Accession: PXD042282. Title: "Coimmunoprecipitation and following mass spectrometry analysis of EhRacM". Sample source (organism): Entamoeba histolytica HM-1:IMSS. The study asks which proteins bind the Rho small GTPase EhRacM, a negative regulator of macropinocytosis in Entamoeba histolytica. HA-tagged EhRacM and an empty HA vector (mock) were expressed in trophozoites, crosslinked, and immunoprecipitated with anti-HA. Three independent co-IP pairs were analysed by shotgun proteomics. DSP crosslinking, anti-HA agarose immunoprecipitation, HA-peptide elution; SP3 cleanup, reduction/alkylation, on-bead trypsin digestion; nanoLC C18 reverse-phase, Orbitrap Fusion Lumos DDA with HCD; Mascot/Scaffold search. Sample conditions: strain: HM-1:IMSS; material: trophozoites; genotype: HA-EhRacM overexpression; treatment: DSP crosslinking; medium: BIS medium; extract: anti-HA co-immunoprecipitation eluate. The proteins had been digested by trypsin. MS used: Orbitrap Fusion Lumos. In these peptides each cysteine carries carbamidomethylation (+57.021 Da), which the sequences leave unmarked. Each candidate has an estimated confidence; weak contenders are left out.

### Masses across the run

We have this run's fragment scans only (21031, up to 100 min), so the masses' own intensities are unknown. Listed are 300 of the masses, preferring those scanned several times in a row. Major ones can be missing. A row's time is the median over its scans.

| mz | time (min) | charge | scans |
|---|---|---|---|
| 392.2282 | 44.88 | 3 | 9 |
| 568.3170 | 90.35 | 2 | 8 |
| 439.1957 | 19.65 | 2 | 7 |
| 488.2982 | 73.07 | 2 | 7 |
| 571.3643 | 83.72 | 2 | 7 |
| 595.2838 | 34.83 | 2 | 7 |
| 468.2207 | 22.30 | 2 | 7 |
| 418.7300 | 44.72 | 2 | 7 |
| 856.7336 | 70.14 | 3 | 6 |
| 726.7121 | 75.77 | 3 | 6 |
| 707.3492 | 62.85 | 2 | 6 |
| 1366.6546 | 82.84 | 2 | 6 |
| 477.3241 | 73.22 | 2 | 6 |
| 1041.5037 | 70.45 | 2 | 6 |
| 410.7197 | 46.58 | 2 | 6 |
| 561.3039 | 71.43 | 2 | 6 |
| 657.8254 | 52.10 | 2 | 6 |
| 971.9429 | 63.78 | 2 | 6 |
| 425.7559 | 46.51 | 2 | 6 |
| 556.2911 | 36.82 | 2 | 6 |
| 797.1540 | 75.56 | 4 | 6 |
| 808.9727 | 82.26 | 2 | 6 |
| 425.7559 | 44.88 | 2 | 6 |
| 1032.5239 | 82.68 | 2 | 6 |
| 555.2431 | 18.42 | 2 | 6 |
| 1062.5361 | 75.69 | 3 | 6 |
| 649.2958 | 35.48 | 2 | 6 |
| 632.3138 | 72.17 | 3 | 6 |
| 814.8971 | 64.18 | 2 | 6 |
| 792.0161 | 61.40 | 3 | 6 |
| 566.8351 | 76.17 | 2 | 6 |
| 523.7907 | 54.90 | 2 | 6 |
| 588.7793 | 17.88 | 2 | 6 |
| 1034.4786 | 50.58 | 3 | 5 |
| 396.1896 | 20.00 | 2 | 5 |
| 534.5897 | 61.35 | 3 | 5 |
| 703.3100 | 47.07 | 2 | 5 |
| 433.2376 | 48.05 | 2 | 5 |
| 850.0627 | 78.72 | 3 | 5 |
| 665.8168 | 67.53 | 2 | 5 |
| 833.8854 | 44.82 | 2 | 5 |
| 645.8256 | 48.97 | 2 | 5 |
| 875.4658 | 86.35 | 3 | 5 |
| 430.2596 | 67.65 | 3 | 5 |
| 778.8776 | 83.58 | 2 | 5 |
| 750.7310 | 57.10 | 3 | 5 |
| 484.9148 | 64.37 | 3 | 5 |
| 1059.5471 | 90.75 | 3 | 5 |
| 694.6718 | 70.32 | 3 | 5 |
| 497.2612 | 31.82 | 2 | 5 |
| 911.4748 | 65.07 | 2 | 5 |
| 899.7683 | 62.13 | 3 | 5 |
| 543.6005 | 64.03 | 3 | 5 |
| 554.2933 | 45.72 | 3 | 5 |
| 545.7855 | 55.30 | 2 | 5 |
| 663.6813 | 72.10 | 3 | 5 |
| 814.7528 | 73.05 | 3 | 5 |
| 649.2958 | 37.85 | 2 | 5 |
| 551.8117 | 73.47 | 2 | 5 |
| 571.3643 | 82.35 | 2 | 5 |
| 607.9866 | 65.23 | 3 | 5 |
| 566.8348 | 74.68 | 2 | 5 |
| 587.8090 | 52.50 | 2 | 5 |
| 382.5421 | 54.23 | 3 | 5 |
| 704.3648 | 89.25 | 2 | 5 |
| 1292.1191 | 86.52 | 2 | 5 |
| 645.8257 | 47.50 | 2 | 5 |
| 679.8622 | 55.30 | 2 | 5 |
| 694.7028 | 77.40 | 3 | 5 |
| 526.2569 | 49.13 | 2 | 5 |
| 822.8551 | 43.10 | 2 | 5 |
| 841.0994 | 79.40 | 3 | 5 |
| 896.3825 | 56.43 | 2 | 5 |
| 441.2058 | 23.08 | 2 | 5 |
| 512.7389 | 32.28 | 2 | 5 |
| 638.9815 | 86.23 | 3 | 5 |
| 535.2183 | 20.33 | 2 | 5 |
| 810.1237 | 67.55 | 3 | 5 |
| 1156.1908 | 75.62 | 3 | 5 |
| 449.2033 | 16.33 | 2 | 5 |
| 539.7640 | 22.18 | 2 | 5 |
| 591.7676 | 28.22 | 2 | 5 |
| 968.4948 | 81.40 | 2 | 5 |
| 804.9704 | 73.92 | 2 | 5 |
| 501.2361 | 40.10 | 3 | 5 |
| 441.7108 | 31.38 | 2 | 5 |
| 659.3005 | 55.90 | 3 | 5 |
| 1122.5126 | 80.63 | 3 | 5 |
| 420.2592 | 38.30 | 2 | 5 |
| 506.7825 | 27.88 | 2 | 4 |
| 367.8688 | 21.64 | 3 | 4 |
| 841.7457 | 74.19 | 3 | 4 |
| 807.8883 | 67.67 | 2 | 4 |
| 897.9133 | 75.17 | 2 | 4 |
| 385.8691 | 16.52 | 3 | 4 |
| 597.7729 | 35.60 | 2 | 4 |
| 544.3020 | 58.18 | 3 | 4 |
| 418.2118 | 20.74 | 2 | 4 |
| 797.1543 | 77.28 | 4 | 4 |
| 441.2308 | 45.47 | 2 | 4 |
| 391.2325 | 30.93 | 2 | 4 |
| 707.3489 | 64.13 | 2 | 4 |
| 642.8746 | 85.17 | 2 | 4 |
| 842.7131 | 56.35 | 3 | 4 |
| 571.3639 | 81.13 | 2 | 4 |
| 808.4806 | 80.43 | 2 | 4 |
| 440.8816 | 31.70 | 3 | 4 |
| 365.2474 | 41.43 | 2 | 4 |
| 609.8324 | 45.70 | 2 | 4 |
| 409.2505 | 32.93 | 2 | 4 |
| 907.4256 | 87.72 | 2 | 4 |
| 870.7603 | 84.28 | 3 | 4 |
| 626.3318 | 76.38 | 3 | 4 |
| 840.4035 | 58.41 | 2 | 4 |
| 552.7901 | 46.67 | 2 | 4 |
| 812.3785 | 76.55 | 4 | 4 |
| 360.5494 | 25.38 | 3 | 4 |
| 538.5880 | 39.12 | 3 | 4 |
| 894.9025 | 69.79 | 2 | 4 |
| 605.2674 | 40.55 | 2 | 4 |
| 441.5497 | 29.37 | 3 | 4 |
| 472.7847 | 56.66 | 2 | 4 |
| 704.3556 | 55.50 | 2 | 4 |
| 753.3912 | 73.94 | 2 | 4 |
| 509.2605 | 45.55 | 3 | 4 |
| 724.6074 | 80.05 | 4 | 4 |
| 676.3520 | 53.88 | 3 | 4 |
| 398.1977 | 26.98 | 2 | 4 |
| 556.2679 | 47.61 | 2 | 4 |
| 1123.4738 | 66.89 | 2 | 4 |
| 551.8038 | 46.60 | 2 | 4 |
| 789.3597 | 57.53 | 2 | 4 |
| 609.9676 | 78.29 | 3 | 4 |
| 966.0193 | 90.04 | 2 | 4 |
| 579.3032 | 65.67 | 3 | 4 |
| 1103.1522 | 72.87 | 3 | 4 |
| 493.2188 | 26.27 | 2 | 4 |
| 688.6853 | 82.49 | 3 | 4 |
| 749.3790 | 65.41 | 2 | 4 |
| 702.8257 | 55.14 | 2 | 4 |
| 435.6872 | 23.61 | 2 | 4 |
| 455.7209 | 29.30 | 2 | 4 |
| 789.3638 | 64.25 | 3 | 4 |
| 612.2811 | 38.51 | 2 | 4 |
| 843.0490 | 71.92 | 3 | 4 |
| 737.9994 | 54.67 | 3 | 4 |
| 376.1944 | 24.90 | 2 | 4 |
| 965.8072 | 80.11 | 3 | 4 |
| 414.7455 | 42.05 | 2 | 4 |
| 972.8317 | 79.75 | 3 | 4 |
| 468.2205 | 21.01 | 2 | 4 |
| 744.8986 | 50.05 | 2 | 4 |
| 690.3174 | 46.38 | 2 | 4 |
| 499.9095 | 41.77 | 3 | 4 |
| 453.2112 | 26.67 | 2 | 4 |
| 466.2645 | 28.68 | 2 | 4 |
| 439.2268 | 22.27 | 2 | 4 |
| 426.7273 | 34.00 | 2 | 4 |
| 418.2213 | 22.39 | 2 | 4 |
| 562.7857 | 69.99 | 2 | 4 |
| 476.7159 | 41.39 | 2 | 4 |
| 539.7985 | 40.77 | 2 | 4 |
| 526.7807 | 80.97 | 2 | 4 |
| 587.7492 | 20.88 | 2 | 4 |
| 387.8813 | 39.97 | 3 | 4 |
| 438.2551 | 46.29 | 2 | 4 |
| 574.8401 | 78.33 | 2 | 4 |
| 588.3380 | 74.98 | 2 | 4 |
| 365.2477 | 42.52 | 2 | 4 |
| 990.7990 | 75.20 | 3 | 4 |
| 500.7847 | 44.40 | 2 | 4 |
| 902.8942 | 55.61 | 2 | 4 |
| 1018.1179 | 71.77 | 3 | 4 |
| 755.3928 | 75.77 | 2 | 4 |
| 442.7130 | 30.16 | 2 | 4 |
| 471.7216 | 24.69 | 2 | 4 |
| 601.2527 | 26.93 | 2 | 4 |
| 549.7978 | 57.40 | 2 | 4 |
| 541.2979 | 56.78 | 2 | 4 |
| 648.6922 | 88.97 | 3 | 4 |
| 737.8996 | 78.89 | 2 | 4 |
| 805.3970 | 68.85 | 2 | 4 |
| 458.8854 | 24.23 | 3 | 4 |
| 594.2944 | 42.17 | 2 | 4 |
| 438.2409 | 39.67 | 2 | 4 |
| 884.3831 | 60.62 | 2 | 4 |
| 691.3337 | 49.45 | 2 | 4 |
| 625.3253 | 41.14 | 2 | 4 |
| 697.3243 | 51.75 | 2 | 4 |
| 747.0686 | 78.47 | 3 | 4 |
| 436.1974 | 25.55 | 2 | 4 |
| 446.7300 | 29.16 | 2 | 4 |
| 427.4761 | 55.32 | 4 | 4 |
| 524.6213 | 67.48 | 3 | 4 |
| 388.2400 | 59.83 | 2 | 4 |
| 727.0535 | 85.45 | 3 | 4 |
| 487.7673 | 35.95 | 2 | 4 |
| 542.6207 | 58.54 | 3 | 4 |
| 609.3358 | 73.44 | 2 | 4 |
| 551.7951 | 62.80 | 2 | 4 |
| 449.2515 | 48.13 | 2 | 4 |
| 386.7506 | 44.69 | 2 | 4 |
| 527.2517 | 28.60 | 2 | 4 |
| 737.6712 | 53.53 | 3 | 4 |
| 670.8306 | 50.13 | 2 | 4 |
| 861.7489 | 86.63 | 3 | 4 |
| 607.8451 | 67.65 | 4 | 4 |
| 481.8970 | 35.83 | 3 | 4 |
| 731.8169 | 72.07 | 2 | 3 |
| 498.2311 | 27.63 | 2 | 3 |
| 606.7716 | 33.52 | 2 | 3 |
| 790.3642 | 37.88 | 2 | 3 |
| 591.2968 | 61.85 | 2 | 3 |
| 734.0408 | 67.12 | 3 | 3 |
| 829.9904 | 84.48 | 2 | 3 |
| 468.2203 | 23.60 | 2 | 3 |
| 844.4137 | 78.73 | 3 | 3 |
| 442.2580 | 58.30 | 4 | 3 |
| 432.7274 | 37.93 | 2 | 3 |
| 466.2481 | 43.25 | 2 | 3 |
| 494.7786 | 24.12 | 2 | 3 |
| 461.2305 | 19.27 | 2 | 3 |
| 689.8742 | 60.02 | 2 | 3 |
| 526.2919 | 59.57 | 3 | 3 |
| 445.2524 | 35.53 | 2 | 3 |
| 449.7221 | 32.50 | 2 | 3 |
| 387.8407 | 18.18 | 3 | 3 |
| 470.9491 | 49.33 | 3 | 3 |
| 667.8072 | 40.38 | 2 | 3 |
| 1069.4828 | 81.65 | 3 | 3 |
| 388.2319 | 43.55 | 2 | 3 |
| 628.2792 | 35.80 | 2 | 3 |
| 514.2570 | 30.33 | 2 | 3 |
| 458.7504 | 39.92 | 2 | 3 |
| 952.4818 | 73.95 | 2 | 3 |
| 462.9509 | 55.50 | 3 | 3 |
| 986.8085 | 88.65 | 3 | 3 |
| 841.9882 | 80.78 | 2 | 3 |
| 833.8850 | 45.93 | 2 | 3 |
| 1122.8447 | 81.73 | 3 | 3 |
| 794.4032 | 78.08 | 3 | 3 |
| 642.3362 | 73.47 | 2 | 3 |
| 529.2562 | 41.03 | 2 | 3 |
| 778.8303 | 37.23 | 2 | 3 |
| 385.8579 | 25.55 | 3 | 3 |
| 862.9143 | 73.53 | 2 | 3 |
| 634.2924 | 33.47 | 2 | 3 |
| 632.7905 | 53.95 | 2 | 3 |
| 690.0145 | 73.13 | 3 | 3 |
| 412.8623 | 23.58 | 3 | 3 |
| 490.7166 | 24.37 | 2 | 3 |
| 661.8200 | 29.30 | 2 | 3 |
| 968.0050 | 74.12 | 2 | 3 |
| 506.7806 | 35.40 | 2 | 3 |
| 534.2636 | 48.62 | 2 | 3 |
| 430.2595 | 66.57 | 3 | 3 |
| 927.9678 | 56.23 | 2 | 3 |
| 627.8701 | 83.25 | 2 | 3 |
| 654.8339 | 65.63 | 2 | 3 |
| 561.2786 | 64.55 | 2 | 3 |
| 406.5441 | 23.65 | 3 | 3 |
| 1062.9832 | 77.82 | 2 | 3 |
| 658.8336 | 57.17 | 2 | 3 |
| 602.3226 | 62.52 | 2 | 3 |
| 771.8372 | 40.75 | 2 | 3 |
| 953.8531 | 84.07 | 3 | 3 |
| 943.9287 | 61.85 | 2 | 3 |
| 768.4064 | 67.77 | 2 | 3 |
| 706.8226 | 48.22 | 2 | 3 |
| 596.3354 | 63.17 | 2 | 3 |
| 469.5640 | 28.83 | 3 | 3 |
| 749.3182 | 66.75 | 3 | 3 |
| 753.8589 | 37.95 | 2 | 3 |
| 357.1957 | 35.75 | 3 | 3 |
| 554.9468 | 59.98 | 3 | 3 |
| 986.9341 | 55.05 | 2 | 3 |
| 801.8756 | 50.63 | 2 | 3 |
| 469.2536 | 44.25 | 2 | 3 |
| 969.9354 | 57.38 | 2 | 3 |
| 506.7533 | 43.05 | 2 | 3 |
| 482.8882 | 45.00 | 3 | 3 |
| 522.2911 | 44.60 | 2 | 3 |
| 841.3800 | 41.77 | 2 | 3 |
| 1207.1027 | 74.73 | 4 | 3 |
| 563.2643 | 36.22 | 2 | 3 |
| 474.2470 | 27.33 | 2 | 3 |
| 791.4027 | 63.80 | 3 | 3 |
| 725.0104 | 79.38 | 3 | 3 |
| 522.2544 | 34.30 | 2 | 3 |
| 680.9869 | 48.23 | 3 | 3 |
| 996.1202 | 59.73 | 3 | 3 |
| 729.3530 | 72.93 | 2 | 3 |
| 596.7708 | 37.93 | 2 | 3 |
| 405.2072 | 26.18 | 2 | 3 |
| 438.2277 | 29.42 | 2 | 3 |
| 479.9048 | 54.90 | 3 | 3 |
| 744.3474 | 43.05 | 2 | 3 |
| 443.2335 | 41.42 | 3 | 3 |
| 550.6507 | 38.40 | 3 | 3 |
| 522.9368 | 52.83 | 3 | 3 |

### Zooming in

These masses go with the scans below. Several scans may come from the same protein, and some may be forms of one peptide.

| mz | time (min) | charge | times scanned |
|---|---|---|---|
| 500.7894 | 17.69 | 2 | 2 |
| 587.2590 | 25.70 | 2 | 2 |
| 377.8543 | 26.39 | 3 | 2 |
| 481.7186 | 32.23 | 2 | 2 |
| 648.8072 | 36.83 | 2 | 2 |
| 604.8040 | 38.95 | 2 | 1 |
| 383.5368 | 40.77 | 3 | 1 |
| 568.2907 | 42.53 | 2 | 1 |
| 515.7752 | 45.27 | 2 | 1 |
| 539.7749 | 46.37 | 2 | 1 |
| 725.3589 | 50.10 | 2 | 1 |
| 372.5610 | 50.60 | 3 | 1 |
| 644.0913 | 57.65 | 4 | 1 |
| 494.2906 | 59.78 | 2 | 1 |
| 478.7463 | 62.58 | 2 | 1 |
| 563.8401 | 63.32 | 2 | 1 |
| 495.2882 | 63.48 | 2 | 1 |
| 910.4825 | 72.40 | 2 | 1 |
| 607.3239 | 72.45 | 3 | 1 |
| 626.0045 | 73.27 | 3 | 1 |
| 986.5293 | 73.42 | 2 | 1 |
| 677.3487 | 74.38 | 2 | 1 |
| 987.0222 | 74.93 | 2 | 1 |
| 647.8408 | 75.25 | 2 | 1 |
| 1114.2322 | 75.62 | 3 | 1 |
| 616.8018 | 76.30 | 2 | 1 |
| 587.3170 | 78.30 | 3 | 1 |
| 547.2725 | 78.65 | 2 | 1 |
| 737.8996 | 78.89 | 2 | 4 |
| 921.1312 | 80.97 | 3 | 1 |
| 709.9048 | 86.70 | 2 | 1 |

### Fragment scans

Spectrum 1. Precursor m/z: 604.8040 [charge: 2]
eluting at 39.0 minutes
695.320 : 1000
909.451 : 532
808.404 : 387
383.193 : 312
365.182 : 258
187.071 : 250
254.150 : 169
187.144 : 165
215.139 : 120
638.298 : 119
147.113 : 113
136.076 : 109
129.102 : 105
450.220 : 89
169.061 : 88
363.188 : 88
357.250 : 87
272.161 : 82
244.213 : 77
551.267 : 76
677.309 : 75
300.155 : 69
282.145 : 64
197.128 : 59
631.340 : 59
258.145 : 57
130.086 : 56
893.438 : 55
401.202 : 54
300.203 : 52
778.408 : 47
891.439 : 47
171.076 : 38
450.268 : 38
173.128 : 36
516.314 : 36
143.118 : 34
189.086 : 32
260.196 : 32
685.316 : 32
Match: EGITLGSTSSEK, probability 99%
Assigned peaks: y1-H2O (129.102) | y1-NH3 (130.086) | y1 (147.113) | b2-H2O (169.061) | int(ST-H2O) (171.076) | b2 (187.071) | int(IT-CO) (187.144) | int(ST) (189.086) | int(IT-H2O) (197.128) | int(IT) (215.139) | y2-H2O (258.145) | a3 (272.161) | b3-H2O (282.145) | b3 (300.155) | y3 (363.188) | b4-H2O (383.193) | b4 (401.202) | y4 (450.220) | y5 (551.267) | y6 (638.298) | y7-H2O (677.309) | y7 (695.320) | y8 (808.404) | y9-H2O (891.439) | y9 (909.451)

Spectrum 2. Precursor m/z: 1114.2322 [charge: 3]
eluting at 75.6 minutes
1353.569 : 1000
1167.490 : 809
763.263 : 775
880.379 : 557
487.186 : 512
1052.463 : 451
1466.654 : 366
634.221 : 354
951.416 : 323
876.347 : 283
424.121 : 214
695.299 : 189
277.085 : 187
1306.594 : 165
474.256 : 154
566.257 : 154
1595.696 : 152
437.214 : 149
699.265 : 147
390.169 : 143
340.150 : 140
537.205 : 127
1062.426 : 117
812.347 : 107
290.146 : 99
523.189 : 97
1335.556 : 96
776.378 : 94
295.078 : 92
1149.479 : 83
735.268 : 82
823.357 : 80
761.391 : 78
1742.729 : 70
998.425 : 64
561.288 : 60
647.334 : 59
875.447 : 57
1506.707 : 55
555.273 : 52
Match: LAPTVHATNLM(+15.99)QVEVLTSLGDCVVNTSPETK, probability 90%
Assigned peaks: y4 (474.256) | y5 (561.288) | b12++ (647.334) | b14++ (761.391) | y7 (776.378) | y8 (875.447) | y12 (1306.594) | y14 (1506.707)

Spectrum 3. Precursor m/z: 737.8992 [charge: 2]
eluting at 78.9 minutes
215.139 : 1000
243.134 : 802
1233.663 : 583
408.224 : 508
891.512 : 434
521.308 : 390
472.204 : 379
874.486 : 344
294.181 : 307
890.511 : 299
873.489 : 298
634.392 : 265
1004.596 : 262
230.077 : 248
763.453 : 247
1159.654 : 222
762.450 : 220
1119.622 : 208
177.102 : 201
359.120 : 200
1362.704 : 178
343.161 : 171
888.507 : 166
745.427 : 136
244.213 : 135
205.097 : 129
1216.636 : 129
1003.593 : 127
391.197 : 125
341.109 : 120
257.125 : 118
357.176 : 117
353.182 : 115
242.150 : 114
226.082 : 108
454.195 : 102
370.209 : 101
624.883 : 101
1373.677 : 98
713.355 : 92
Match: IENDIQQLLNFK, probability 99%
Assigned peaks: a2 (215.139) | int(ND) (230.077) | int(IQ) (242.150) | b2 (243.134) | int(QQ) (257.125) | y2 (294.181) | int(END-H2O) (341.109) | int(NDI) (343.161) | b3 (357.176) | int(END) (359.120) | int(IQQ) (370.209) | y3-NH3 (391.197) | y3 (408.224) | b4-H2O (454.195) | b4 (472.204) | y4 (521.308) | y5 (634.392) | y6-NH3 (745.427) | y6 (762.450) | y7-NH3 (873.489) | y7 (890.511) | y8 (1003.593)

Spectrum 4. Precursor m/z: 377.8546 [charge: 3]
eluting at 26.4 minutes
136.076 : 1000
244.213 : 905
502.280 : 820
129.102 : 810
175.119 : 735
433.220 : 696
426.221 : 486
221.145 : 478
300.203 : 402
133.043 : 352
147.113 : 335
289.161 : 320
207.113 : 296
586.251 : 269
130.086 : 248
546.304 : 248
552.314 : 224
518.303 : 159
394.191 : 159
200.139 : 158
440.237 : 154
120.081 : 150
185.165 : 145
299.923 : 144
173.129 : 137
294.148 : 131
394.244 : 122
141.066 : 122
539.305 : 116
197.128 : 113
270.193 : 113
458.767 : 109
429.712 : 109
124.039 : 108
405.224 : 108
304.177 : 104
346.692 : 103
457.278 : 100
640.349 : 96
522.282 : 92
Match: RFEICHNR, probability 99%
Assigned peaks: immonium F (120.081) | immonium C(cam) (133.043) | y1 (175.119) | y2 (289.161) | b2 (304.177) | a3 (405.224) | y3 (426.221) | b3 (433.220) | b4 (546.304) | y4 (586.251)

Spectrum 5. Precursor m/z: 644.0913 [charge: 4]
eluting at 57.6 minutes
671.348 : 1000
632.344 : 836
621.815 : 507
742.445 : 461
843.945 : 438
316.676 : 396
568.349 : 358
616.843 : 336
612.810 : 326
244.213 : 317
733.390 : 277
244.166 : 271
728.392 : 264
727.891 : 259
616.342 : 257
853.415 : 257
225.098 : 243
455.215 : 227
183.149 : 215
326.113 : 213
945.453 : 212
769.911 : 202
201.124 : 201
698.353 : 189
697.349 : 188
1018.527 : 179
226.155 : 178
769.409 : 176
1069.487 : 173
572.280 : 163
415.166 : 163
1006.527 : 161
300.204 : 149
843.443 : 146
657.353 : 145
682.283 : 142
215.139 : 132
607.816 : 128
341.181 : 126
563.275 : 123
Match: HSVEVAQGHPTVVITN(+0.98)GLTPLQM(+15.99)K, probability 85%
Assigned peaks: int(TV) (201.124) | int(IT) (215.139) | b2 (225.098) | y5++ (316.676) | b11-H2O++ (563.275) | y5-CH4SO (568.349) | b11++ (572.280) | b12-H2O++ (612.810) | b12++ (621.815) | y5 (632.344) | b13++ (671.348) | b14++ (727.891) | b14++ M+1 (728.392) | y6 (733.390) | b15-H2O++ (769.409) | b15-H2O++ M+1 (769.911) | b9 (945.453) | y9 (1018.527)

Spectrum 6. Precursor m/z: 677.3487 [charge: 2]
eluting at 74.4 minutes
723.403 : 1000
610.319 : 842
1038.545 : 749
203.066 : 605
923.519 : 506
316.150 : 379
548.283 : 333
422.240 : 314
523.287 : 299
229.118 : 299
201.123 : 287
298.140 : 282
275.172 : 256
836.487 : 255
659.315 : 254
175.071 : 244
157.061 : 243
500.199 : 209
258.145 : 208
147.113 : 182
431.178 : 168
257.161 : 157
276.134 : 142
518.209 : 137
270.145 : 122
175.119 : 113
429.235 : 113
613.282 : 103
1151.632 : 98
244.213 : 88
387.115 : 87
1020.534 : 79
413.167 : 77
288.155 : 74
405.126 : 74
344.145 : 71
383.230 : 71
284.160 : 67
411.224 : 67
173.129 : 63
Match: SDIDSIISTFQK, probability 99%
Assigned peaks: y1 (147.113) | int(SI-CO) (173.129) | a2 (175.071) | int(SI) (201.123) | b2 (203.066) | int(DI) (229.118) | y2-H2O (257.161) | y2-NH3 (258.145) | y2 (275.172) | int(FQ) (276.134) | a3 (288.155) | b3-H2O (298.140) | b3 (316.150) | int(DID) (344.145) | b4-H2O (413.167) | y3 (422.240) | int(IDSI) (429.235) | b4 (431.178) | b5-H2O (500.199) | b5 (518.209) | y4 (523.287) | y5 (610.319) | b6-H2O (613.282) | y6 (723.403) | y7 (836.487) | y8 (923.519) | y9-H2O (1020.534) | y9 (1038.545) | y10 (1151.632)

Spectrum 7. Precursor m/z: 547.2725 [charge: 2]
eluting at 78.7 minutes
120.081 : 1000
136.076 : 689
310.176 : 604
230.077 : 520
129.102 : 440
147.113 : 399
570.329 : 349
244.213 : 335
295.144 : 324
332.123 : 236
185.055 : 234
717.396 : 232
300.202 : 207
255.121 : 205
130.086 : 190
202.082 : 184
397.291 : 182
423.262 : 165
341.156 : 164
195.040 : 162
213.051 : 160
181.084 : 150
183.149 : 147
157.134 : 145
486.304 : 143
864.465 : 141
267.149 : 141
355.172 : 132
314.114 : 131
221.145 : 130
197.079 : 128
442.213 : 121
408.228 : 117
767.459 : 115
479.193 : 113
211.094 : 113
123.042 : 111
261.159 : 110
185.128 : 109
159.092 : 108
Match: DNFFFLYK, probability 99%
Assigned peaks: immonium F (120.081) | y1-H2O (129.102) | y1-NH3 (130.086) | immonium Y (136.076) | y1 (147.113) | a2 (202.082) | b2-NH3 (213.051) | b2 (230.077) | int(FL) (261.159) | int(FF-CO) (267.149) | int(FF) (295.144) | y2 (310.176) | int(FFL) (408.228) | y3 (423.262) | int(FFF) (442.213) | y4 (570.329) | y5 (717.396) | y6 (864.465)

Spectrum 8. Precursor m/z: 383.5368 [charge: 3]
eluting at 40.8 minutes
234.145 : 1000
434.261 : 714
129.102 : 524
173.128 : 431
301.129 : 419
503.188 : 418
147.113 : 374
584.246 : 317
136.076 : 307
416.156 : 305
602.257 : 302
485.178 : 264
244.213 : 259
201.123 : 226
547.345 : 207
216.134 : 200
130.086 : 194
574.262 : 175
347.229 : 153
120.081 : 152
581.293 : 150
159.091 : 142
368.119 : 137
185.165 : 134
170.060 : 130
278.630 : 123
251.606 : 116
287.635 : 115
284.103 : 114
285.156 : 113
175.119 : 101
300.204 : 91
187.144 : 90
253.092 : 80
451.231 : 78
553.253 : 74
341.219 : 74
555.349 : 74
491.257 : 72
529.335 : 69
Match: YHDSVLSISK, probability 99%
Assigned peaks: y1-H2O (129.102) | y1-NH3 (130.086) | immonium Y (136.076) | y1 (147.113) | int(LS-CO) (173.128) | int(LS) (201.123) | y2-H2O (216.134) | y2 (234.145) | int(HD) (253.092) | b2 (301.129) | y3 (347.229) | b3 (416.156) | y4 (434.261) | b4-H2O (485.178) | b4 (503.188) | y5-H2O (529.335) | y5 (547.345) | a5 (574.262) | b5-H2O (584.246) | b5 (602.257)

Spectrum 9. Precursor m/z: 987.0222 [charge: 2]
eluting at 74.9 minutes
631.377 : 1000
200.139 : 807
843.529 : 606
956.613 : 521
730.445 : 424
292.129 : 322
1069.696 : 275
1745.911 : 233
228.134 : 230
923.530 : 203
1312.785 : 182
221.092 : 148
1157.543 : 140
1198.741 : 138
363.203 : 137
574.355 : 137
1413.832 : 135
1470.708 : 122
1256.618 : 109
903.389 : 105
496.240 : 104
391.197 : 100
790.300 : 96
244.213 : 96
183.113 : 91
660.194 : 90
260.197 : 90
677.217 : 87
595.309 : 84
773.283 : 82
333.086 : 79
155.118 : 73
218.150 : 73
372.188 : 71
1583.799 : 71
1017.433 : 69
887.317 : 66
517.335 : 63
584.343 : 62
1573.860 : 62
Match: NIN(+0.98)GCTNEIILVGGGSLIK, probability 98%
Assigned peaks: a2 (200.139) | b2 (228.134) | y2 (260.197) | int(N(+0.98)GC) (333.086) | y5 (517.335) | y6 (574.355) | y7 (631.377) | y8 (730.445) | y9 (843.529) | b8-NH3 (887.317) | y10 (956.613) | b9 (1017.433) | y11 (1069.696) | y12 (1198.741) | y13 (1312.785) | y14 (1413.832) | y15 (1573.860) | y17 (1745.911)

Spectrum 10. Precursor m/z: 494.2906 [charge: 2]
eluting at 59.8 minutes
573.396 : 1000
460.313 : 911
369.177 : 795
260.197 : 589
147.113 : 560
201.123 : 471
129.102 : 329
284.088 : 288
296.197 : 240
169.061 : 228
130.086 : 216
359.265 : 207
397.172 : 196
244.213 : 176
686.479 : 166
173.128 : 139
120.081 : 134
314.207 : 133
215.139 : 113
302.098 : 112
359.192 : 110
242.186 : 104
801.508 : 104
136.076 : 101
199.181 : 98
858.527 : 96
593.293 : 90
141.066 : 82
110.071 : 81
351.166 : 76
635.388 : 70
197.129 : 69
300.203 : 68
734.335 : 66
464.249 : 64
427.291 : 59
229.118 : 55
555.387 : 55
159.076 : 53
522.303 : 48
Match: EGDIITVLK, probability 99%
Assigned peaks: y1-H2O (129.102) | y1-NH3 (130.086) | y1 (147.113) | a2 (159.076) | b2-H2O (169.061) | int(TV-CO) (173.128) | int(IT-H2O) (197.129) | int(TV) (201.123) | int(IT) (215.139) | int(DI) (229.118) | y2-H2O (242.186) | y2 (260.197) | b3-H2O (284.088) | int(ITV-H2O) (296.197) | b3 (302.098) | int(ITV) (314.207) | y3 (359.265) | b4-H2O (397.172) | int(IITV) (427.291) | y4 (460.313) | y5-H2O (555.387) | y5 (573.396) | y6 (686.479) | y7 (801.508) | y8 (858.527)

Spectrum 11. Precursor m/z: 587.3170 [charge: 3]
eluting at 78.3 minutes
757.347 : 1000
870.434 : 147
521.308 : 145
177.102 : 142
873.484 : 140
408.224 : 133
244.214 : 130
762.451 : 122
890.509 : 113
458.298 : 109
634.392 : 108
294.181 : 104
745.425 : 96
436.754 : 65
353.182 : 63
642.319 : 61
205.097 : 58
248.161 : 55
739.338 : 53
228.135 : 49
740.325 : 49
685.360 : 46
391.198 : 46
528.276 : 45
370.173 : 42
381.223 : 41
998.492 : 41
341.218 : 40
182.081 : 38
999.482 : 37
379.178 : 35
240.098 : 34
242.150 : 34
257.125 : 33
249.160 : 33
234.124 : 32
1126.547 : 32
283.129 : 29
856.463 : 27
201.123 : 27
Relative to scan 3, this peptide measures about 285.15 Da heavier. The peaks in common include that scan's y2, y3, y4, y5, y6 and y7. Shifted by that mass: scan 3's b2 to 528.276 (b4 here), b3 to 642.319 (b5 here), b4 to 757.347 (b6 here).
Match: ERIENDIQQLLNFK, probability 99%
Assigned peaks: int(LN) (228.135) | int(IQ) (242.150) | int(QQ) (257.125) | y2 (294.181) | int(LLN) (341.218) | b6-H2O++ (370.173) | b6++ (379.178) | b3-H2O (381.223) | y3-NH3 (391.198) | y3 (408.224) | y4 (521.308) | b4 (528.276) | y5 (634.392) | b5 (642.319) | b6-H2O (739.338) | b6-NH3 (740.325) | y6-NH3 (745.425) | b6 (757.347) | y6 (762.451) | b7 (870.434) | y7-NH3 (873.484) | y7 (890.509) | b8 (998.492) | b9 (1126.547)

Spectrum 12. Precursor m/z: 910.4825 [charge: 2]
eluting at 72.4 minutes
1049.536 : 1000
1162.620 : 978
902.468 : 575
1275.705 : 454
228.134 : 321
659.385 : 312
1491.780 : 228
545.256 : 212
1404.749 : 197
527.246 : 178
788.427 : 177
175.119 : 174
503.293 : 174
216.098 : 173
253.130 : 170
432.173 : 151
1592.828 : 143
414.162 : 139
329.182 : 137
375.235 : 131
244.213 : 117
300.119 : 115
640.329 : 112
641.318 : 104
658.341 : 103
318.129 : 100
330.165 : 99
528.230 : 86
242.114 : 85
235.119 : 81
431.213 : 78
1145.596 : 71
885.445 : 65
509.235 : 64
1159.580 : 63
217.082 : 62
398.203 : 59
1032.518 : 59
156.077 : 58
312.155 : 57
Match: INTSEILFNEGVQSIR, probability 99%
Assigned peaks: y1 (175.119) | int(NT) (216.098) | int(SE) (217.082) | b2 (228.134) | int(TSE-H2O) (300.119) | b3-NH3 (312.155) | int(TSE) (318.129) | b3 (329.182) | int(SEI) (330.165) | y3 (375.235) | b4-H2O (398.203) | int(TSEI) (431.213) | int(NTSE) (432.173) | y4 (503.293) | b5-H2O (527.246) | b5-NH3 (528.230) | b5 (545.256) | b6-H2O (640.329) | b6-NH3 (641.318) | b6 (658.341) | y6 (659.385) | y7 (788.427) | y8-NH3 (885.445) | y8 (902.468) | y9 (1049.536) | y10-NH3 (1145.596) | y10 (1162.620) | y11 (1275.705) | y12 (1404.749) | y13 (1491.780) | y14 (1592.828)

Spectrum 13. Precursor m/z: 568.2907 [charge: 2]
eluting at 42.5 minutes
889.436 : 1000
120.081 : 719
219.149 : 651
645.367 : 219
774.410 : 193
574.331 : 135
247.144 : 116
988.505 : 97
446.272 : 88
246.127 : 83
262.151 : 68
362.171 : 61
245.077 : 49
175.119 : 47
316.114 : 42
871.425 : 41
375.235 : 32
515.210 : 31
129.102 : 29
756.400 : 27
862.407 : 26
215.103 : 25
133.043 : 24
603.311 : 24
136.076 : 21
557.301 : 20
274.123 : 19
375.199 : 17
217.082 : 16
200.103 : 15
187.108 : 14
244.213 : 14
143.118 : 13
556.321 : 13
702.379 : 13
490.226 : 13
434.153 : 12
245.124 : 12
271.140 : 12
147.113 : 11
Match: FVDEAQAISR, probability 99%
Assigned peaks: immonium F (120.081) | y1 (175.119) | int(VD-CO) (187.108) | int(AQ) (200.103) | int(VD) (215.103) | int(DE-CO) (217.082) | a2 (219.149) | int(DE) (245.077) | y2-NH3 (245.124) | b2 (247.144) | y2 (262.151) | int(AQA) (271.140) | int(DEA) (316.114) | b3 (362.171) | y3 (375.235) | y4 (446.272) | y5-H2O (556.321) | y5-NH3 (557.301) | y5 (574.331) | y6 (645.367) | y7-H2O (756.400) | y7 (774.410) | y8-H2O (871.425) | y8 (889.436) | y9 (988.505)
Probably co-isolated: CLCVLDNNK [z=2] - y1 (147.113) | b2 (274.123) | y3 (375.199) | b3 (434.153) | y4 (490.226) | y5 (603.311) | y6 (702.379) | y7 (862.407)

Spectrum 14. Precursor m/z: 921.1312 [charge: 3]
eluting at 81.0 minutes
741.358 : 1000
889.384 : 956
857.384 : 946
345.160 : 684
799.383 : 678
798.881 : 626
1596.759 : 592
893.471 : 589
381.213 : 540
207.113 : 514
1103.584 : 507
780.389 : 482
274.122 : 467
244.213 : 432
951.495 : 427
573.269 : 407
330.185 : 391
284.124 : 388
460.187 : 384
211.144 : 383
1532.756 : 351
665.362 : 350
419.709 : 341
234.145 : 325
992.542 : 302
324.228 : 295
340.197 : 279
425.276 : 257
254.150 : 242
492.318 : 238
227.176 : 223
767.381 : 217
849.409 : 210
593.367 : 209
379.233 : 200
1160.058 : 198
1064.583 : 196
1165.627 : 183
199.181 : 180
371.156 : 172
Match: ICALDPAPIITPGESSM(+15.99)VIDANVFSK, probability 99%
Assigned peaks: int(II-CO) (199.181) | int(PI) (211.144) | int(II) (227.176) | y2 (234.145) | b2 (274.122) | int(DPA) (284.124) | int(PII) (324.228) | b3 (345.160) | int(PGES) (371.156) | int(PAPI) (379.233) | y3 (381.213) | int(PIIT) (425.276) | int(CALD) (460.187) | int(PAPII) (492.318) | b5 (573.269) | int(PAPIIT) (593.367) | y6 (665.362) | b7 (741.358) | y7 (780.389) | y15++ (798.881) | y15++ M+1 (799.383) | y16++ (849.409) | y8 (893.471) | b9 (951.495) | y9 (992.542) | b10 (1064.583) | b11 (1165.627) | y15-CH4SO (1532.756) | y15 (1596.759)

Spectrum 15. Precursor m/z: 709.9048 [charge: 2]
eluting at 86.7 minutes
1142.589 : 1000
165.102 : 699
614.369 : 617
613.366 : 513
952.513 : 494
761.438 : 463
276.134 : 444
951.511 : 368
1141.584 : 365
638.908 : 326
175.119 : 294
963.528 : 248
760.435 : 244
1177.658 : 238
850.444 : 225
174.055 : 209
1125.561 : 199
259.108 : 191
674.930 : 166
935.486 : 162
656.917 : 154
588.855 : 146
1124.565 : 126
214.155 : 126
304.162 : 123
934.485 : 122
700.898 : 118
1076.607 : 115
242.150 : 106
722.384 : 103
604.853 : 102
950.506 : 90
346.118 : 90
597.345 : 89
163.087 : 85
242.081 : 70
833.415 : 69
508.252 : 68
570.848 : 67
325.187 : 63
Match: QLTLIQTIFGER, probability 99%
Assigned peaks: y1 (175.119) | a2 (214.155) | b2 (242.150) | y2 (304.162) | b3-H2O (325.187) | y4 (508.252) | p-H2O++ (700.898) | y6 (722.384) | y7-NH3 (833.415) | y7 (850.444) | y8 (963.528) | y9 (1076.607) | y10 (1177.658)

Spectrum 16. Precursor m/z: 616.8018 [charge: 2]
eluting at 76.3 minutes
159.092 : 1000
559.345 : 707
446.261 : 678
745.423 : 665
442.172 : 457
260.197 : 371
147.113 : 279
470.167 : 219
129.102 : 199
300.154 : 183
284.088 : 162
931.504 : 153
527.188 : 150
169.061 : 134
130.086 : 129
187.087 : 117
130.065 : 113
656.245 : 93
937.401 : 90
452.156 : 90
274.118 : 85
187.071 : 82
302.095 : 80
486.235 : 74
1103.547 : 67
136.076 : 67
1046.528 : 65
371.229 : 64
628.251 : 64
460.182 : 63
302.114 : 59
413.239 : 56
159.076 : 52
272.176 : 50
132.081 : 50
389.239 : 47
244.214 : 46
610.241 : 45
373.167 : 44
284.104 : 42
Match: EGDWWLGELK, probability 99%
Assigned peaks: y1-H2O (129.102) | y1-NH3 (130.086) | y1 (147.113) | a2 (159.076) | immonium W (159.092) | b2-H2O (169.061) | b2 (187.071) | y2 (260.197) | int(DW-CO) (274.118) | b3-H2O (284.088) | int(LGE) (300.154) | b3 (302.095) | int(DW) (302.114) | y3-H2O (371.229) | int(WW) (373.167) | y3 (389.239) | int(LGEL) (413.239) | y4 (446.261) | b4-H2O (470.167) | int(WLGE) (486.235) | y5 (559.345) | b5-H2O (656.245) | y6 (745.423) | y7 (931.504) | y8 (1046.528) | y9 (1103.547)

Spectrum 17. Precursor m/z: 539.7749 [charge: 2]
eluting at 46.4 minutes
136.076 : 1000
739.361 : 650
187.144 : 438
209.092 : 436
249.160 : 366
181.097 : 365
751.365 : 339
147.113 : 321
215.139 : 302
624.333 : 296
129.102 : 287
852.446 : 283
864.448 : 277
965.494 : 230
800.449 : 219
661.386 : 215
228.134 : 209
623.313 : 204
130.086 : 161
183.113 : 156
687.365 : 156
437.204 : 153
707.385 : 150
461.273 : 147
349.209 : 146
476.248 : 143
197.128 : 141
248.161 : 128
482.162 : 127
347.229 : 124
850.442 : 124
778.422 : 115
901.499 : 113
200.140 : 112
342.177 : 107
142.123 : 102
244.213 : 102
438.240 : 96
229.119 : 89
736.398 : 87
Match: EPIDYNSLK, probability 99%
Assigned peaks: y1-H2O (129.102) | y1-NH3 (130.086) | immonium Y (136.076) | y1 (147.113) | b2-H2O (209.092) | y3 (347.229) | b4-H2O (437.204) | y4 (461.273) | y5 (624.333) | y6 (739.361) | y7 (852.446)

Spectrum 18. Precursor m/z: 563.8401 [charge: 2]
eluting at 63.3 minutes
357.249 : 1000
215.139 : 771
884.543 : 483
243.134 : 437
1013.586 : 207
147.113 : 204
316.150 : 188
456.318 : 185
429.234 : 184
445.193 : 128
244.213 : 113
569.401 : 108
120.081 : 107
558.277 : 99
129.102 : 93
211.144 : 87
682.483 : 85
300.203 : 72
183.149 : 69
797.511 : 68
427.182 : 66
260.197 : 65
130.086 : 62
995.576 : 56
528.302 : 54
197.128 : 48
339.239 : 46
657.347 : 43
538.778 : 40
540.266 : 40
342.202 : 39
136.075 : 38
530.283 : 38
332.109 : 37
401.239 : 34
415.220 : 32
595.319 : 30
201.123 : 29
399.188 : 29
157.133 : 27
Match: IESDIIVPLK, probability 99%
Assigned peaks: y1-H2O (129.102) | y1-NH3 (130.086) | y1 (147.113) | int(PL-CO) (183.149) | int(VP) (197.128) | int(PL) (211.144) | a2 (215.139) | b2 (243.134) | y2 (260.197) | int(SDI) (316.150) | int(ESD) (332.109) | y3-H2O (339.239) | int(DII) (342.202) | y3 (357.249) | b4-H2O (427.182) | int(SDII) (429.234) | b4 (445.193) | y4 (456.318) | a5 (530.283) | b5-H2O (540.266) | b5 (558.277) | y5 (569.401) | y6 (682.483) | y7 (797.511) | y8 (884.543) | y9-H2O (995.576) | y9 (1013.586)

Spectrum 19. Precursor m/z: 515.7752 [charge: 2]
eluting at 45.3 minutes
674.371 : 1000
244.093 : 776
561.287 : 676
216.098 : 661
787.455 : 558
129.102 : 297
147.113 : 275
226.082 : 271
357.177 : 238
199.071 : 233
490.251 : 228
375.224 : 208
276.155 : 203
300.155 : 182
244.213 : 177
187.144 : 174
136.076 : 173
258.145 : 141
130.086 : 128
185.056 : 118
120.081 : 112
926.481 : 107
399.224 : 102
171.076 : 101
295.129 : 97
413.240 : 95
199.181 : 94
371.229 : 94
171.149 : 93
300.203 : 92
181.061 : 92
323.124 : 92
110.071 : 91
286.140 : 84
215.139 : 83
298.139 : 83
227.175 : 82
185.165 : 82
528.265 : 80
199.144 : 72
Match: NEIIADVEK, probability 99%
Assigned peaks: y1-H2O (129.102) | y1-NH3 (130.086) | y1 (147.113) | int(II-CO) (199.181) | a2 (216.098) | b2-H2O (226.082) | int(II) (227.175) | b2 (244.093) | y2-H2O (258.145) | y2 (276.155) | int(ADV) (286.140) | int(IAD) (300.155) | b3 (357.177) | y3 (375.224) | int(IADV) (399.224) | int(IIAD) (413.240) | y4 (490.251) | y5 (561.287) | y6 (674.371) | y7 (787.455)

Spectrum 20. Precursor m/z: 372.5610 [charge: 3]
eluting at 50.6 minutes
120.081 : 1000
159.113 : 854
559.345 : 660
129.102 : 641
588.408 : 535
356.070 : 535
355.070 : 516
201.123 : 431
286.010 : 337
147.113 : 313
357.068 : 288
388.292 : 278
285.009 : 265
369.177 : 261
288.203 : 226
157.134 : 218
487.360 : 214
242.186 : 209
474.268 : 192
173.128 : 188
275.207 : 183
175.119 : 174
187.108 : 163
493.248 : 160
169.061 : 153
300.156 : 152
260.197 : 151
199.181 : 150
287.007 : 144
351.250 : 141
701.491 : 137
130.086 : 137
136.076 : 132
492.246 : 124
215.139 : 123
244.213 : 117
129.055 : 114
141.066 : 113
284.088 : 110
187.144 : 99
Against scan 10, the neutral mass is about 128.09 Da heavier. The peaks in common include that scan's y1. Moved by the same mass: scan 10's y2 to 388.292 (y3 here), y3 to 487.360 (y4 here), y4 to 588.408 (y5 here), y5 to 701.491 (y6 here).
Match: EGDIITVLKK, probability 99%
Assigned peaks: y1-H2O (129.102) | y1-NH3 (130.086) | y1 (147.113) | b2-H2O (169.061) | y2 (275.207) | b3-H2O (284.088) | y6++ (351.250) | y3 (388.292) | y4 (487.360) | y5 (588.408) | y6 (701.491)

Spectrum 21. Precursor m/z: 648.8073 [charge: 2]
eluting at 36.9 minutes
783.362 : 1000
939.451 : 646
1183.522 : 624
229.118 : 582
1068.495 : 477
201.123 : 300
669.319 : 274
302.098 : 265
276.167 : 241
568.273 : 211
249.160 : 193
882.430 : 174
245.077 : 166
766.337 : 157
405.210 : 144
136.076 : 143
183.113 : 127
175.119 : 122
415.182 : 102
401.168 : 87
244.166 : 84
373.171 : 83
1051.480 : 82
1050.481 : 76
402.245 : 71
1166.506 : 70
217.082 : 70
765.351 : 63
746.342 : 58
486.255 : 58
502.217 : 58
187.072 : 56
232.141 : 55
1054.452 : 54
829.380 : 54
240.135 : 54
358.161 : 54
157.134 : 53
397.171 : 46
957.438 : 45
Match: IDEGVNTYETR, probability 99%
Assigned peaks: immonium Y (136.076) | y1 (175.119) | int(EG) (187.072) | a2 (201.123) | int(DE-CO) (217.082) | b2 (229.118) | int(DE) (245.077) | y2 (276.167) | int(DEG) (302.098) | b3 (358.161) | b4-H2O (397.171) | int(DEGV) (401.168) | y3 (405.210) | b4 (415.182) | y4 (568.273) | y5 (669.319) | y6-H2O (765.351) | y6-NH3 (766.337) | y6 (783.362) | y7 (882.430) | y8 (939.451) | y9-H2O (1050.481) | y9-H2O M+1 (1051.480) | y9 (1068.495) | y10-NH3 (1166.506) | y10 (1183.522)

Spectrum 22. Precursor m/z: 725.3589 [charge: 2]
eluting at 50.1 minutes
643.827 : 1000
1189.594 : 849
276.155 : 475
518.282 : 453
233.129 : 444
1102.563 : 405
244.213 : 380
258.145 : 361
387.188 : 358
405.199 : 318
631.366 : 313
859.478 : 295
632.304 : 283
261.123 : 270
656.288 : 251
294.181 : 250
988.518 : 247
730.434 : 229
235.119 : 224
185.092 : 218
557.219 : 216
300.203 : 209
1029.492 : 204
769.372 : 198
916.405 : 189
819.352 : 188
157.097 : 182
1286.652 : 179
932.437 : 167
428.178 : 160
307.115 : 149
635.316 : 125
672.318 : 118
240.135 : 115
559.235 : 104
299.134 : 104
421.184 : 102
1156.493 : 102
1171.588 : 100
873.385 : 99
Match: YPSNEEVIIEEK, probability 99%
Assigned peaks: int(PS-CO) (157.097) | int(PS) (185.092) | a2 (233.129) | y2-H2O (258.145) | b2 (261.123) | y2 (276.155) | int(PSN) (299.134) | y3-H2O (387.188) | y3 (405.199) | int(PSNE) (428.178) | y4 (518.282) | int(PSNEE) (557.219) | y5 (631.366) | y11-NH3++ (635.316) | y11++ (643.827) | int(PSNEEV) (656.288) | y6 (730.434) | b7 (819.352) | y7 (859.478) | b8 (932.437) | y8 (988.518) | y9 (1102.563) | y10-H2O (1171.588) | y10 (1189.594) | y11 (1286.652)

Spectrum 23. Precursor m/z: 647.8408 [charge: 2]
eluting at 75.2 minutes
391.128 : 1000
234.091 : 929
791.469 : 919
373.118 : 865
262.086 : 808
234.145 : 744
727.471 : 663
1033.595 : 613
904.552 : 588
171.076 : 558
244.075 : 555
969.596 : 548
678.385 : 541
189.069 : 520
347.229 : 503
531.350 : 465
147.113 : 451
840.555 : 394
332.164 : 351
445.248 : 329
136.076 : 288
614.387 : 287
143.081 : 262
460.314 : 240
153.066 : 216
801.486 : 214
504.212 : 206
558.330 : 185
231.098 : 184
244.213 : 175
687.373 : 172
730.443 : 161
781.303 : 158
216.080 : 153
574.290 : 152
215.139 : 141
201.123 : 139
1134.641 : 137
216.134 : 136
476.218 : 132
Match: CTEILM(+15.99)ALLSK, probability 99%
Assigned peaks: y1 (147.113) | int(LS) (201.123) | y2-H2O (216.134) | int(TE) (231.098) | a2 (234.091) | y2 (234.145) | b2-H2O (244.075) | b2 (262.086) | int(LM(+15.99)A) (332.164) | y3 (347.229) | b3-H2O (373.118) | b3 (391.128) | int(ILM(+15.99)A) (445.248) | y4 (460.314) | a4 (476.218) | b4 (504.212) | y5 (531.350) | y6-CH4SO (614.387) | y6 (678.385) | y7-CH4SO (727.471) | y7 (791.469) | y8-CH4SO (840.555) | y8 (904.552) | y9-CH4SO (969.596) | y9 (1033.595) | y10 (1134.641)

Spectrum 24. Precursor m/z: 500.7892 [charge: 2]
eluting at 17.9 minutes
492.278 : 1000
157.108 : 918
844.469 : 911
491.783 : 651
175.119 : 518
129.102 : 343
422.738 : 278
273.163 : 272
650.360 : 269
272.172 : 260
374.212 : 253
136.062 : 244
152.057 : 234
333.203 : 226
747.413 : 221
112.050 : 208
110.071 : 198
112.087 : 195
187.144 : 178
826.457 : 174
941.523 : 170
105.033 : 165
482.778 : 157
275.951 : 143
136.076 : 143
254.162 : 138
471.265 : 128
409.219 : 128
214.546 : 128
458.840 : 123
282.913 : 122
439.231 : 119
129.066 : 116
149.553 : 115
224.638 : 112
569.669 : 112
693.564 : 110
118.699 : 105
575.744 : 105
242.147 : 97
Match: RPPPPPPSR, probability 99%
Assigned peaks: immonium R-NH3 (112.087) | y1-H2O (157.108) | y1 (175.119) | b4++ (224.638) | b2 (254.162) | b5++ (273.163) | b3-H2O (333.203) | y7++ (374.212) | y8++ (422.738) | y4-NH3 (439.231) | p-H2O++ (491.783) | p-NH3++ (492.278) | y6 (650.360) | y7 (747.413) | b8 (826.457) | y8 (844.469)

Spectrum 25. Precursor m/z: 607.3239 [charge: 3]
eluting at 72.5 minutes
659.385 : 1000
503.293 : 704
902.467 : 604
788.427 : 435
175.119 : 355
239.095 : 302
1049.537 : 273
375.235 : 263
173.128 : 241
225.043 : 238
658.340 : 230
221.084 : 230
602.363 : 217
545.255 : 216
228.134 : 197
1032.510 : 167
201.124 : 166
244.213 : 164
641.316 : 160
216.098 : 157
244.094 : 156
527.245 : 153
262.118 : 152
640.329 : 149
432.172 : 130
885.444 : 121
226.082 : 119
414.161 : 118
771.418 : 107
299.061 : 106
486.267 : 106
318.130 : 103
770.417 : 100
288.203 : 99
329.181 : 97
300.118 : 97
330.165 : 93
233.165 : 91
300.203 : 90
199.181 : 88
The same neutral mass as scan 12, at another charge and at about the same time. Recurring here: that scan's b6, y1, y3, y4, y6, y7, y8 and y9.
Match: INTSEILFNEGVQSIR, probability 99%
Assigned peaks: int(SI-CO) (173.128) | y1 (175.119) | int(SI) (201.124) | int(NT) (216.098) | int(NE-H2O) (226.082) | b2 (228.134) | int(NE) (244.094) | int(FN) (262.118) | y2 (288.203) | int(TSE-H2O) (300.118) | int(TSE) (318.130) | b3 (329.181) | int(SEI) (330.165) | y3 (375.235) | int(NTSE) (432.172) | y4-NH3 (486.267) | y4 (503.293) | b5-H2O (527.245) | b5 (545.255) | y5 (602.363) | b6-H2O (640.329) | b6-NH3 (641.316) | b6 (658.340) | y6 (659.385) | y7-H2O (770.417) | b7 (771.418) | y7 (788.427) | y8-NH3 (885.444) | y8 (902.467) | y9-NH3 (1032.510) | y9 (1049.537)

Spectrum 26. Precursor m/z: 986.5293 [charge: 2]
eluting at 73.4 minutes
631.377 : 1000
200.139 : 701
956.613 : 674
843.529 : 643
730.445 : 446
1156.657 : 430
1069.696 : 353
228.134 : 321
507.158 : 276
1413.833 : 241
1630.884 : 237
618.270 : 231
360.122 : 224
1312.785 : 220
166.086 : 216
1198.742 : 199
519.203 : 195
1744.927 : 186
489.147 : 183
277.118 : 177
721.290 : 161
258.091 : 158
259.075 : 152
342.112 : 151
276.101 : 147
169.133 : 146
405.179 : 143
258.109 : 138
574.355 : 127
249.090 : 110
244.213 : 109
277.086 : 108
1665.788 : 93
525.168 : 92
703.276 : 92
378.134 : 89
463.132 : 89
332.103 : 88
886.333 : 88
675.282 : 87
Against scan 9, the neutral mass is about 0.99 Da lighter. The peaks in common include scan 9's y7, y8, y9, y10, y11, y12, y13 and y14. Moved by the same mass: that scan's y17 to 1744.927.
Match: NINGCTNEIILVGGGSLIK, probability 99%
Assigned peaks: a2 (200.139) | b2 (228.134) | int(NGC) (332.103) | y6 (574.355) | y7 (631.377) | y8 (730.445) | y9 (843.529) | b8-NH3 (886.333) | y10 (956.613) | y11 (1069.696) | y12 (1198.742) | y13 (1312.785) | y14 (1413.833) | y16 (1630.884) | y17 (1744.927)

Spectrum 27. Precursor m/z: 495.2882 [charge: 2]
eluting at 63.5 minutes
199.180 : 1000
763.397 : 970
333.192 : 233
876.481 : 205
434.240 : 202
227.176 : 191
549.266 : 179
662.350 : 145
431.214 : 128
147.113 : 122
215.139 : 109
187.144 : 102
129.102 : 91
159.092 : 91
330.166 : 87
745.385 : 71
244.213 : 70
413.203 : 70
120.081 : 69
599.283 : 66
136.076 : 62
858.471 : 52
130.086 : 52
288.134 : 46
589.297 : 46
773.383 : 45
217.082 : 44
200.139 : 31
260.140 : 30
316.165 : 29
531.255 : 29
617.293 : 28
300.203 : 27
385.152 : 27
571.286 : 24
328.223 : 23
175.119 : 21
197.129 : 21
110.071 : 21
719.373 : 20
Match: IITLDTWK, probability 99%
Assigned peaks: y1-H2O (129.102) | y1-NH3 (130.086) | y1 (147.113) | immonium W (159.092) | int(IT-CO) (187.144) | int(IT-H2O) (197.129) | a2 (199.180) | int(IT) (215.139) | int(DT) (217.082) | b2 (227.176) | int(TW-CO) (260.140) | int(TW) (288.134) | y2-NH3 (316.165) | b3 (328.223) | int(TLD) (330.166) | y2 (333.192) | int(TLDT) (431.214) | y3 (434.240) | y4-H2O (531.255) | y4 (549.266) | y5 (662.350) | y6-H2O (745.385) | y6 (763.397) | y7-H2O (858.471) | y7 (876.481)

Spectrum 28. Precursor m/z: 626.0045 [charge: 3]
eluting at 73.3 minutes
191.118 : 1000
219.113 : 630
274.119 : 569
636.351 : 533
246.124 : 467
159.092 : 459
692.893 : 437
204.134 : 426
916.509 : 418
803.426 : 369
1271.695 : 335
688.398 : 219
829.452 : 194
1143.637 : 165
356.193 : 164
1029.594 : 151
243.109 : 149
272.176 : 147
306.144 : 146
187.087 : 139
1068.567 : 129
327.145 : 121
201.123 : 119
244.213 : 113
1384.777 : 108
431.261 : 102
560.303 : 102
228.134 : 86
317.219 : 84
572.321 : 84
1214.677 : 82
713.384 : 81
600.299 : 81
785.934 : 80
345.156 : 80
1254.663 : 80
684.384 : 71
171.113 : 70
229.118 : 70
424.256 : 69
Match: FASWLGANLLDKENIGK, probability 99%
Assigned peaks: immonium W (159.092) | int(LG) (171.113) | a2 (191.118) | int(LD-CO) (201.123) | y2 (204.134) | b2 (219.113) | int(NL) (228.134) | int(LD) (229.118) | int(GAN) (243.109) | int(SW-CO) (246.124) | int(SW) (274.119) | b3 (306.144) | y3 (317.219) | int(ASW-H2O) (327.145) | int(ASW) (345.156) | int(LGAN) (356.193) | y4 (431.261) | y5 (560.303) | y10++ (572.321) | y12++ (636.351) | y13-NH3++ (684.384) | y6 (688.398) | y13++ (692.893) | y14++ (785.934) | y7 (803.426) | y15++ (829.452) | y8 (916.509) | y9 (1029.594) | y10 (1143.637) | y11 (1214.677) | y12-NH3 (1254.663) | y12 (1271.695) | y13 (1384.777)

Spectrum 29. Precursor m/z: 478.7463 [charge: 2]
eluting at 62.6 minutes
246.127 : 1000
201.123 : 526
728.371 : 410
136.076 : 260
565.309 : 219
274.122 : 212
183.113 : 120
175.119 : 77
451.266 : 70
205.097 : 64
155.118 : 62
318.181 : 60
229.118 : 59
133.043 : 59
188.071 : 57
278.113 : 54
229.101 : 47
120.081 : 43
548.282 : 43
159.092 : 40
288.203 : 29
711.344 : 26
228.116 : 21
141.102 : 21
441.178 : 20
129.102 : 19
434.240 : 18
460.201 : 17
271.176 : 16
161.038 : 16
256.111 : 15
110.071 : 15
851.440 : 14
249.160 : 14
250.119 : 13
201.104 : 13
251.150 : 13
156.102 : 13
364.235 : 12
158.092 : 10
Match: DLYNYLR, probability 99%
Assigned peaks: immonium Y (136.076) | y1-NH3 (158.092) | y1 (175.119) | a2 (201.123) | b2 (229.118) | int(YN-CO) (250.119) | y2-NH3 (271.176) | int(YN) (278.113) | y2 (288.203) | y3-NH3 (434.240) | int(YNY) (441.178) | y3 (451.266) | y4-NH3 (548.282) | y4 (565.309) | y5-NH3 (711.344) | y5 (728.371)

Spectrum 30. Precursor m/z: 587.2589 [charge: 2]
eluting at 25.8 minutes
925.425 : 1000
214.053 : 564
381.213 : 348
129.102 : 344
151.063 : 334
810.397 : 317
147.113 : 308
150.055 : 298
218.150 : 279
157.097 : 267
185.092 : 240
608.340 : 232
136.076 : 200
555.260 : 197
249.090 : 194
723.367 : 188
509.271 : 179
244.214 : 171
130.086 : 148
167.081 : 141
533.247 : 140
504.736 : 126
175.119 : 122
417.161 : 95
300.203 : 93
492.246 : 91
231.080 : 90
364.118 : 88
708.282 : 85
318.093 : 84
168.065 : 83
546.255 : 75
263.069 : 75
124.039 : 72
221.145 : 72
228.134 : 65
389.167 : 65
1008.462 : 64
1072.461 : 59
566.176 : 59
Match: TM(+15.99)DSDVQYAK, probability 99%
Assigned peaks: y1-H2O (129.102) | y1-NH3 (130.086) | immonium Y (136.076) | y1 (147.113) | b2-CH4SO (185.092) | y2 (218.150) | int(VQ) (228.134) | b2-H2O (231.080) | b2 (249.090) | int(M(+15.99)D) (263.069) | int(DSD) (318.093) | b3 (364.118) | y3 (381.213) | int(DSDV) (417.161) | y4-NH3 (492.246) | y4 (509.271) | p-CH4SO++ (555.260) | b5 (566.176) | y5 (608.340) | y6 (723.367) | y7 (810.397) | y8 (925.425) | y9-CH4SO (1008.462) | y9 (1072.461)

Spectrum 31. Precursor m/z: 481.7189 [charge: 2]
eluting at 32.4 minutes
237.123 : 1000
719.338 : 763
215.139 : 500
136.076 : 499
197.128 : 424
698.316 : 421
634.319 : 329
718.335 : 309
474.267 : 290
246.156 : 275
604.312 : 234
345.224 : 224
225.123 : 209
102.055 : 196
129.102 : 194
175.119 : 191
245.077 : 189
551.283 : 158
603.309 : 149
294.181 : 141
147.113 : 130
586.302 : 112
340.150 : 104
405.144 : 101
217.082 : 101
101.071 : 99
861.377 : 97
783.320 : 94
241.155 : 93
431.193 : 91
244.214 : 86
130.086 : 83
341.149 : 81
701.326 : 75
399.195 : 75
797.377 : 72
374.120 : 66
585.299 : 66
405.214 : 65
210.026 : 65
Match: TYM(+15.99)EQFK, probability 99%
Assigned peaks: immonium Q (101.071) | immonium E (102.055) | y1-H2O (129.102) | y1-NH3 (130.086) | immonium Y (136.076) | y1 (147.113) | a2 (237.123) | y2 (294.181) | y5-NH3++ (341.149) | y6-CH4SO++ (399.195) | int(M(+15.99)EQ) (405.144) | y3-NH3 (405.214) | y6++ (431.193) | y4 (551.283) | y5-CH4SO (634.319) | y5 (698.316) | y6-CH4SO (797.377) | y6 (861.377)
Probably co-isolated: ELDEEVAR [z=2] - y1 (175.119) | y2 (246.156) | y3 (345.224) | y4 (474.267) | y5 (603.309) | y6 (718.335)

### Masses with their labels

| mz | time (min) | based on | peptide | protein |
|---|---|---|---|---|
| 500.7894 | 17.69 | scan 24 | RPPPPPPSR | SH3 domain protein (C4M9I2) |
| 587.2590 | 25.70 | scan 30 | TM(+15.99)DSDVQYAK | SH3 domain protein (C4M9I2) |
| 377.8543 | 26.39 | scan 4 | RFEICHNR | SH3 domain protein (C4M9I2) |
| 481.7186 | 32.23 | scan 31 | TYM(+15.99)EQFK | SH3 domain protein (C4M9I2) |
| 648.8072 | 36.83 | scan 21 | IDEGVNTYETR | SH3 domain protein (C4M9I2) |
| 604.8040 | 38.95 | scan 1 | EGITLGSTSSEK | Actin, putative (C4M0P2) |
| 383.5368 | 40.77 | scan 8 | YHDSVLSISK | SH3 domain protein (C4M9I2) |
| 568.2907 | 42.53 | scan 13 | FVDEAQAISR | Actin, putative (C4M0P2) |
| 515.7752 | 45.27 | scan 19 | NEIIADVEK | SH3 domain protein (C4M9I2) |
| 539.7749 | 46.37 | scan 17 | EPIDYNSLK | Actin, putative (C4M0P2) |
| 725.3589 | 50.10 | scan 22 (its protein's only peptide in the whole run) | YPSNEEVIIEEK | EamA domain-containing protein (C4LXI1) (rests on one peptide) |
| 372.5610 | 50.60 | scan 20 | EGDIITVLKK | SH3 domain protein (C4M9I2) |
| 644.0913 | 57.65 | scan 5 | HSVEVAQGHPTVVITN(+0.98)GLTPLQM(+15.99)K | Actin, putative (C4M0P2) |
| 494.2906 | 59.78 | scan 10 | EGDIITVLK | SH3 domain protein (C4M9I2) |
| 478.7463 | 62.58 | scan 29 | DLYNYLR | SH3 domain protein (C4M9I2) |
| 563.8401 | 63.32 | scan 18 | IESDIIVPLK | SH3 domain protein (C4M9I2) |
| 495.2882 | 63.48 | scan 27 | IITLDTWK | Actin, putative (C4M0P2) |
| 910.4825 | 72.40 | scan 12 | INTSEILFNEGVQSIR | Actin, putative (C4M0P2) |
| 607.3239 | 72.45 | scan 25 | INTSEILFNEGVQSIR | Actin, putative (C4M0P2) |
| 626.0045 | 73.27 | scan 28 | FASWLGANLLDKENIGK | Actin, putative (C4M0P2) |
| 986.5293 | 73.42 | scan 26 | NINGCTNEIILVGGGSLIK | Actin, putative (C4M0P2) |
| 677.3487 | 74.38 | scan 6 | SDIDSIISTFQK | SH3 domain protein (C4M9I2) |
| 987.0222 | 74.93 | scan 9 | NIN(+0.98)GCTNEIILVGGGSLIK | Actin, putative (C4M0P2) |
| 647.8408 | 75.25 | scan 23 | CTEILM(+15.99)ALLSK | Actin, putative (C4M0P2) |
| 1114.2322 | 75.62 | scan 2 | LAPTVHATNLM(+15.99)QVEVLTSLGDCVVNTSPETK | SH3 domain protein (C4M9I2) |
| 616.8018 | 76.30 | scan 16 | EGDWWLGELK | SH3 domain protein (C4M9I2) |
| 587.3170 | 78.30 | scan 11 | ERIENDIQQLLNFK | Actin, putative (C4M0P2) |
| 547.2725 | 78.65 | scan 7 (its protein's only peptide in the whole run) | DNFFFLYK | non-specific serine/threonine protein kinase (C4M6R9) (rests on one peptide) |
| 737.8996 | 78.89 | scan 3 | IENDIQQLLNFK | Actin, putative (C4M0P2) |
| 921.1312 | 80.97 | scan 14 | ICALDPAPIITPGESSM(+15.99)VIDANVFSK | SH3 domain protein (C4M9I2) |
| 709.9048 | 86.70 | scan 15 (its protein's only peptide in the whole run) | QLTLIQTIFGER | DOP1 N-terminal domain-containing protein (C4LXH1) (rests on one peptide) |

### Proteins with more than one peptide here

- Scans 1, 3, 5, 9, 11, 12, 13, 17, 23, 25, 26, 27 and 28: 11 peptides of Actin, putative (EHI_008780, C4M0P2). These scans cover residues 488-496, 501-550, 592-614, 684-702, 706-719 and 730-754 of its 763 residues.
- Scans 2, 4, 6, 8, 10, 14, 16, 18, 19, 20, 21, 24, 29, 30 and 31: 15 peptides of SH3 domain protein (EHI_187770, C4M9I2). These scans cover residues 25-34, 54-124, 129-136, 143-152, 173-188, 231-256, 296-304 and 326-345 of its 359 residues.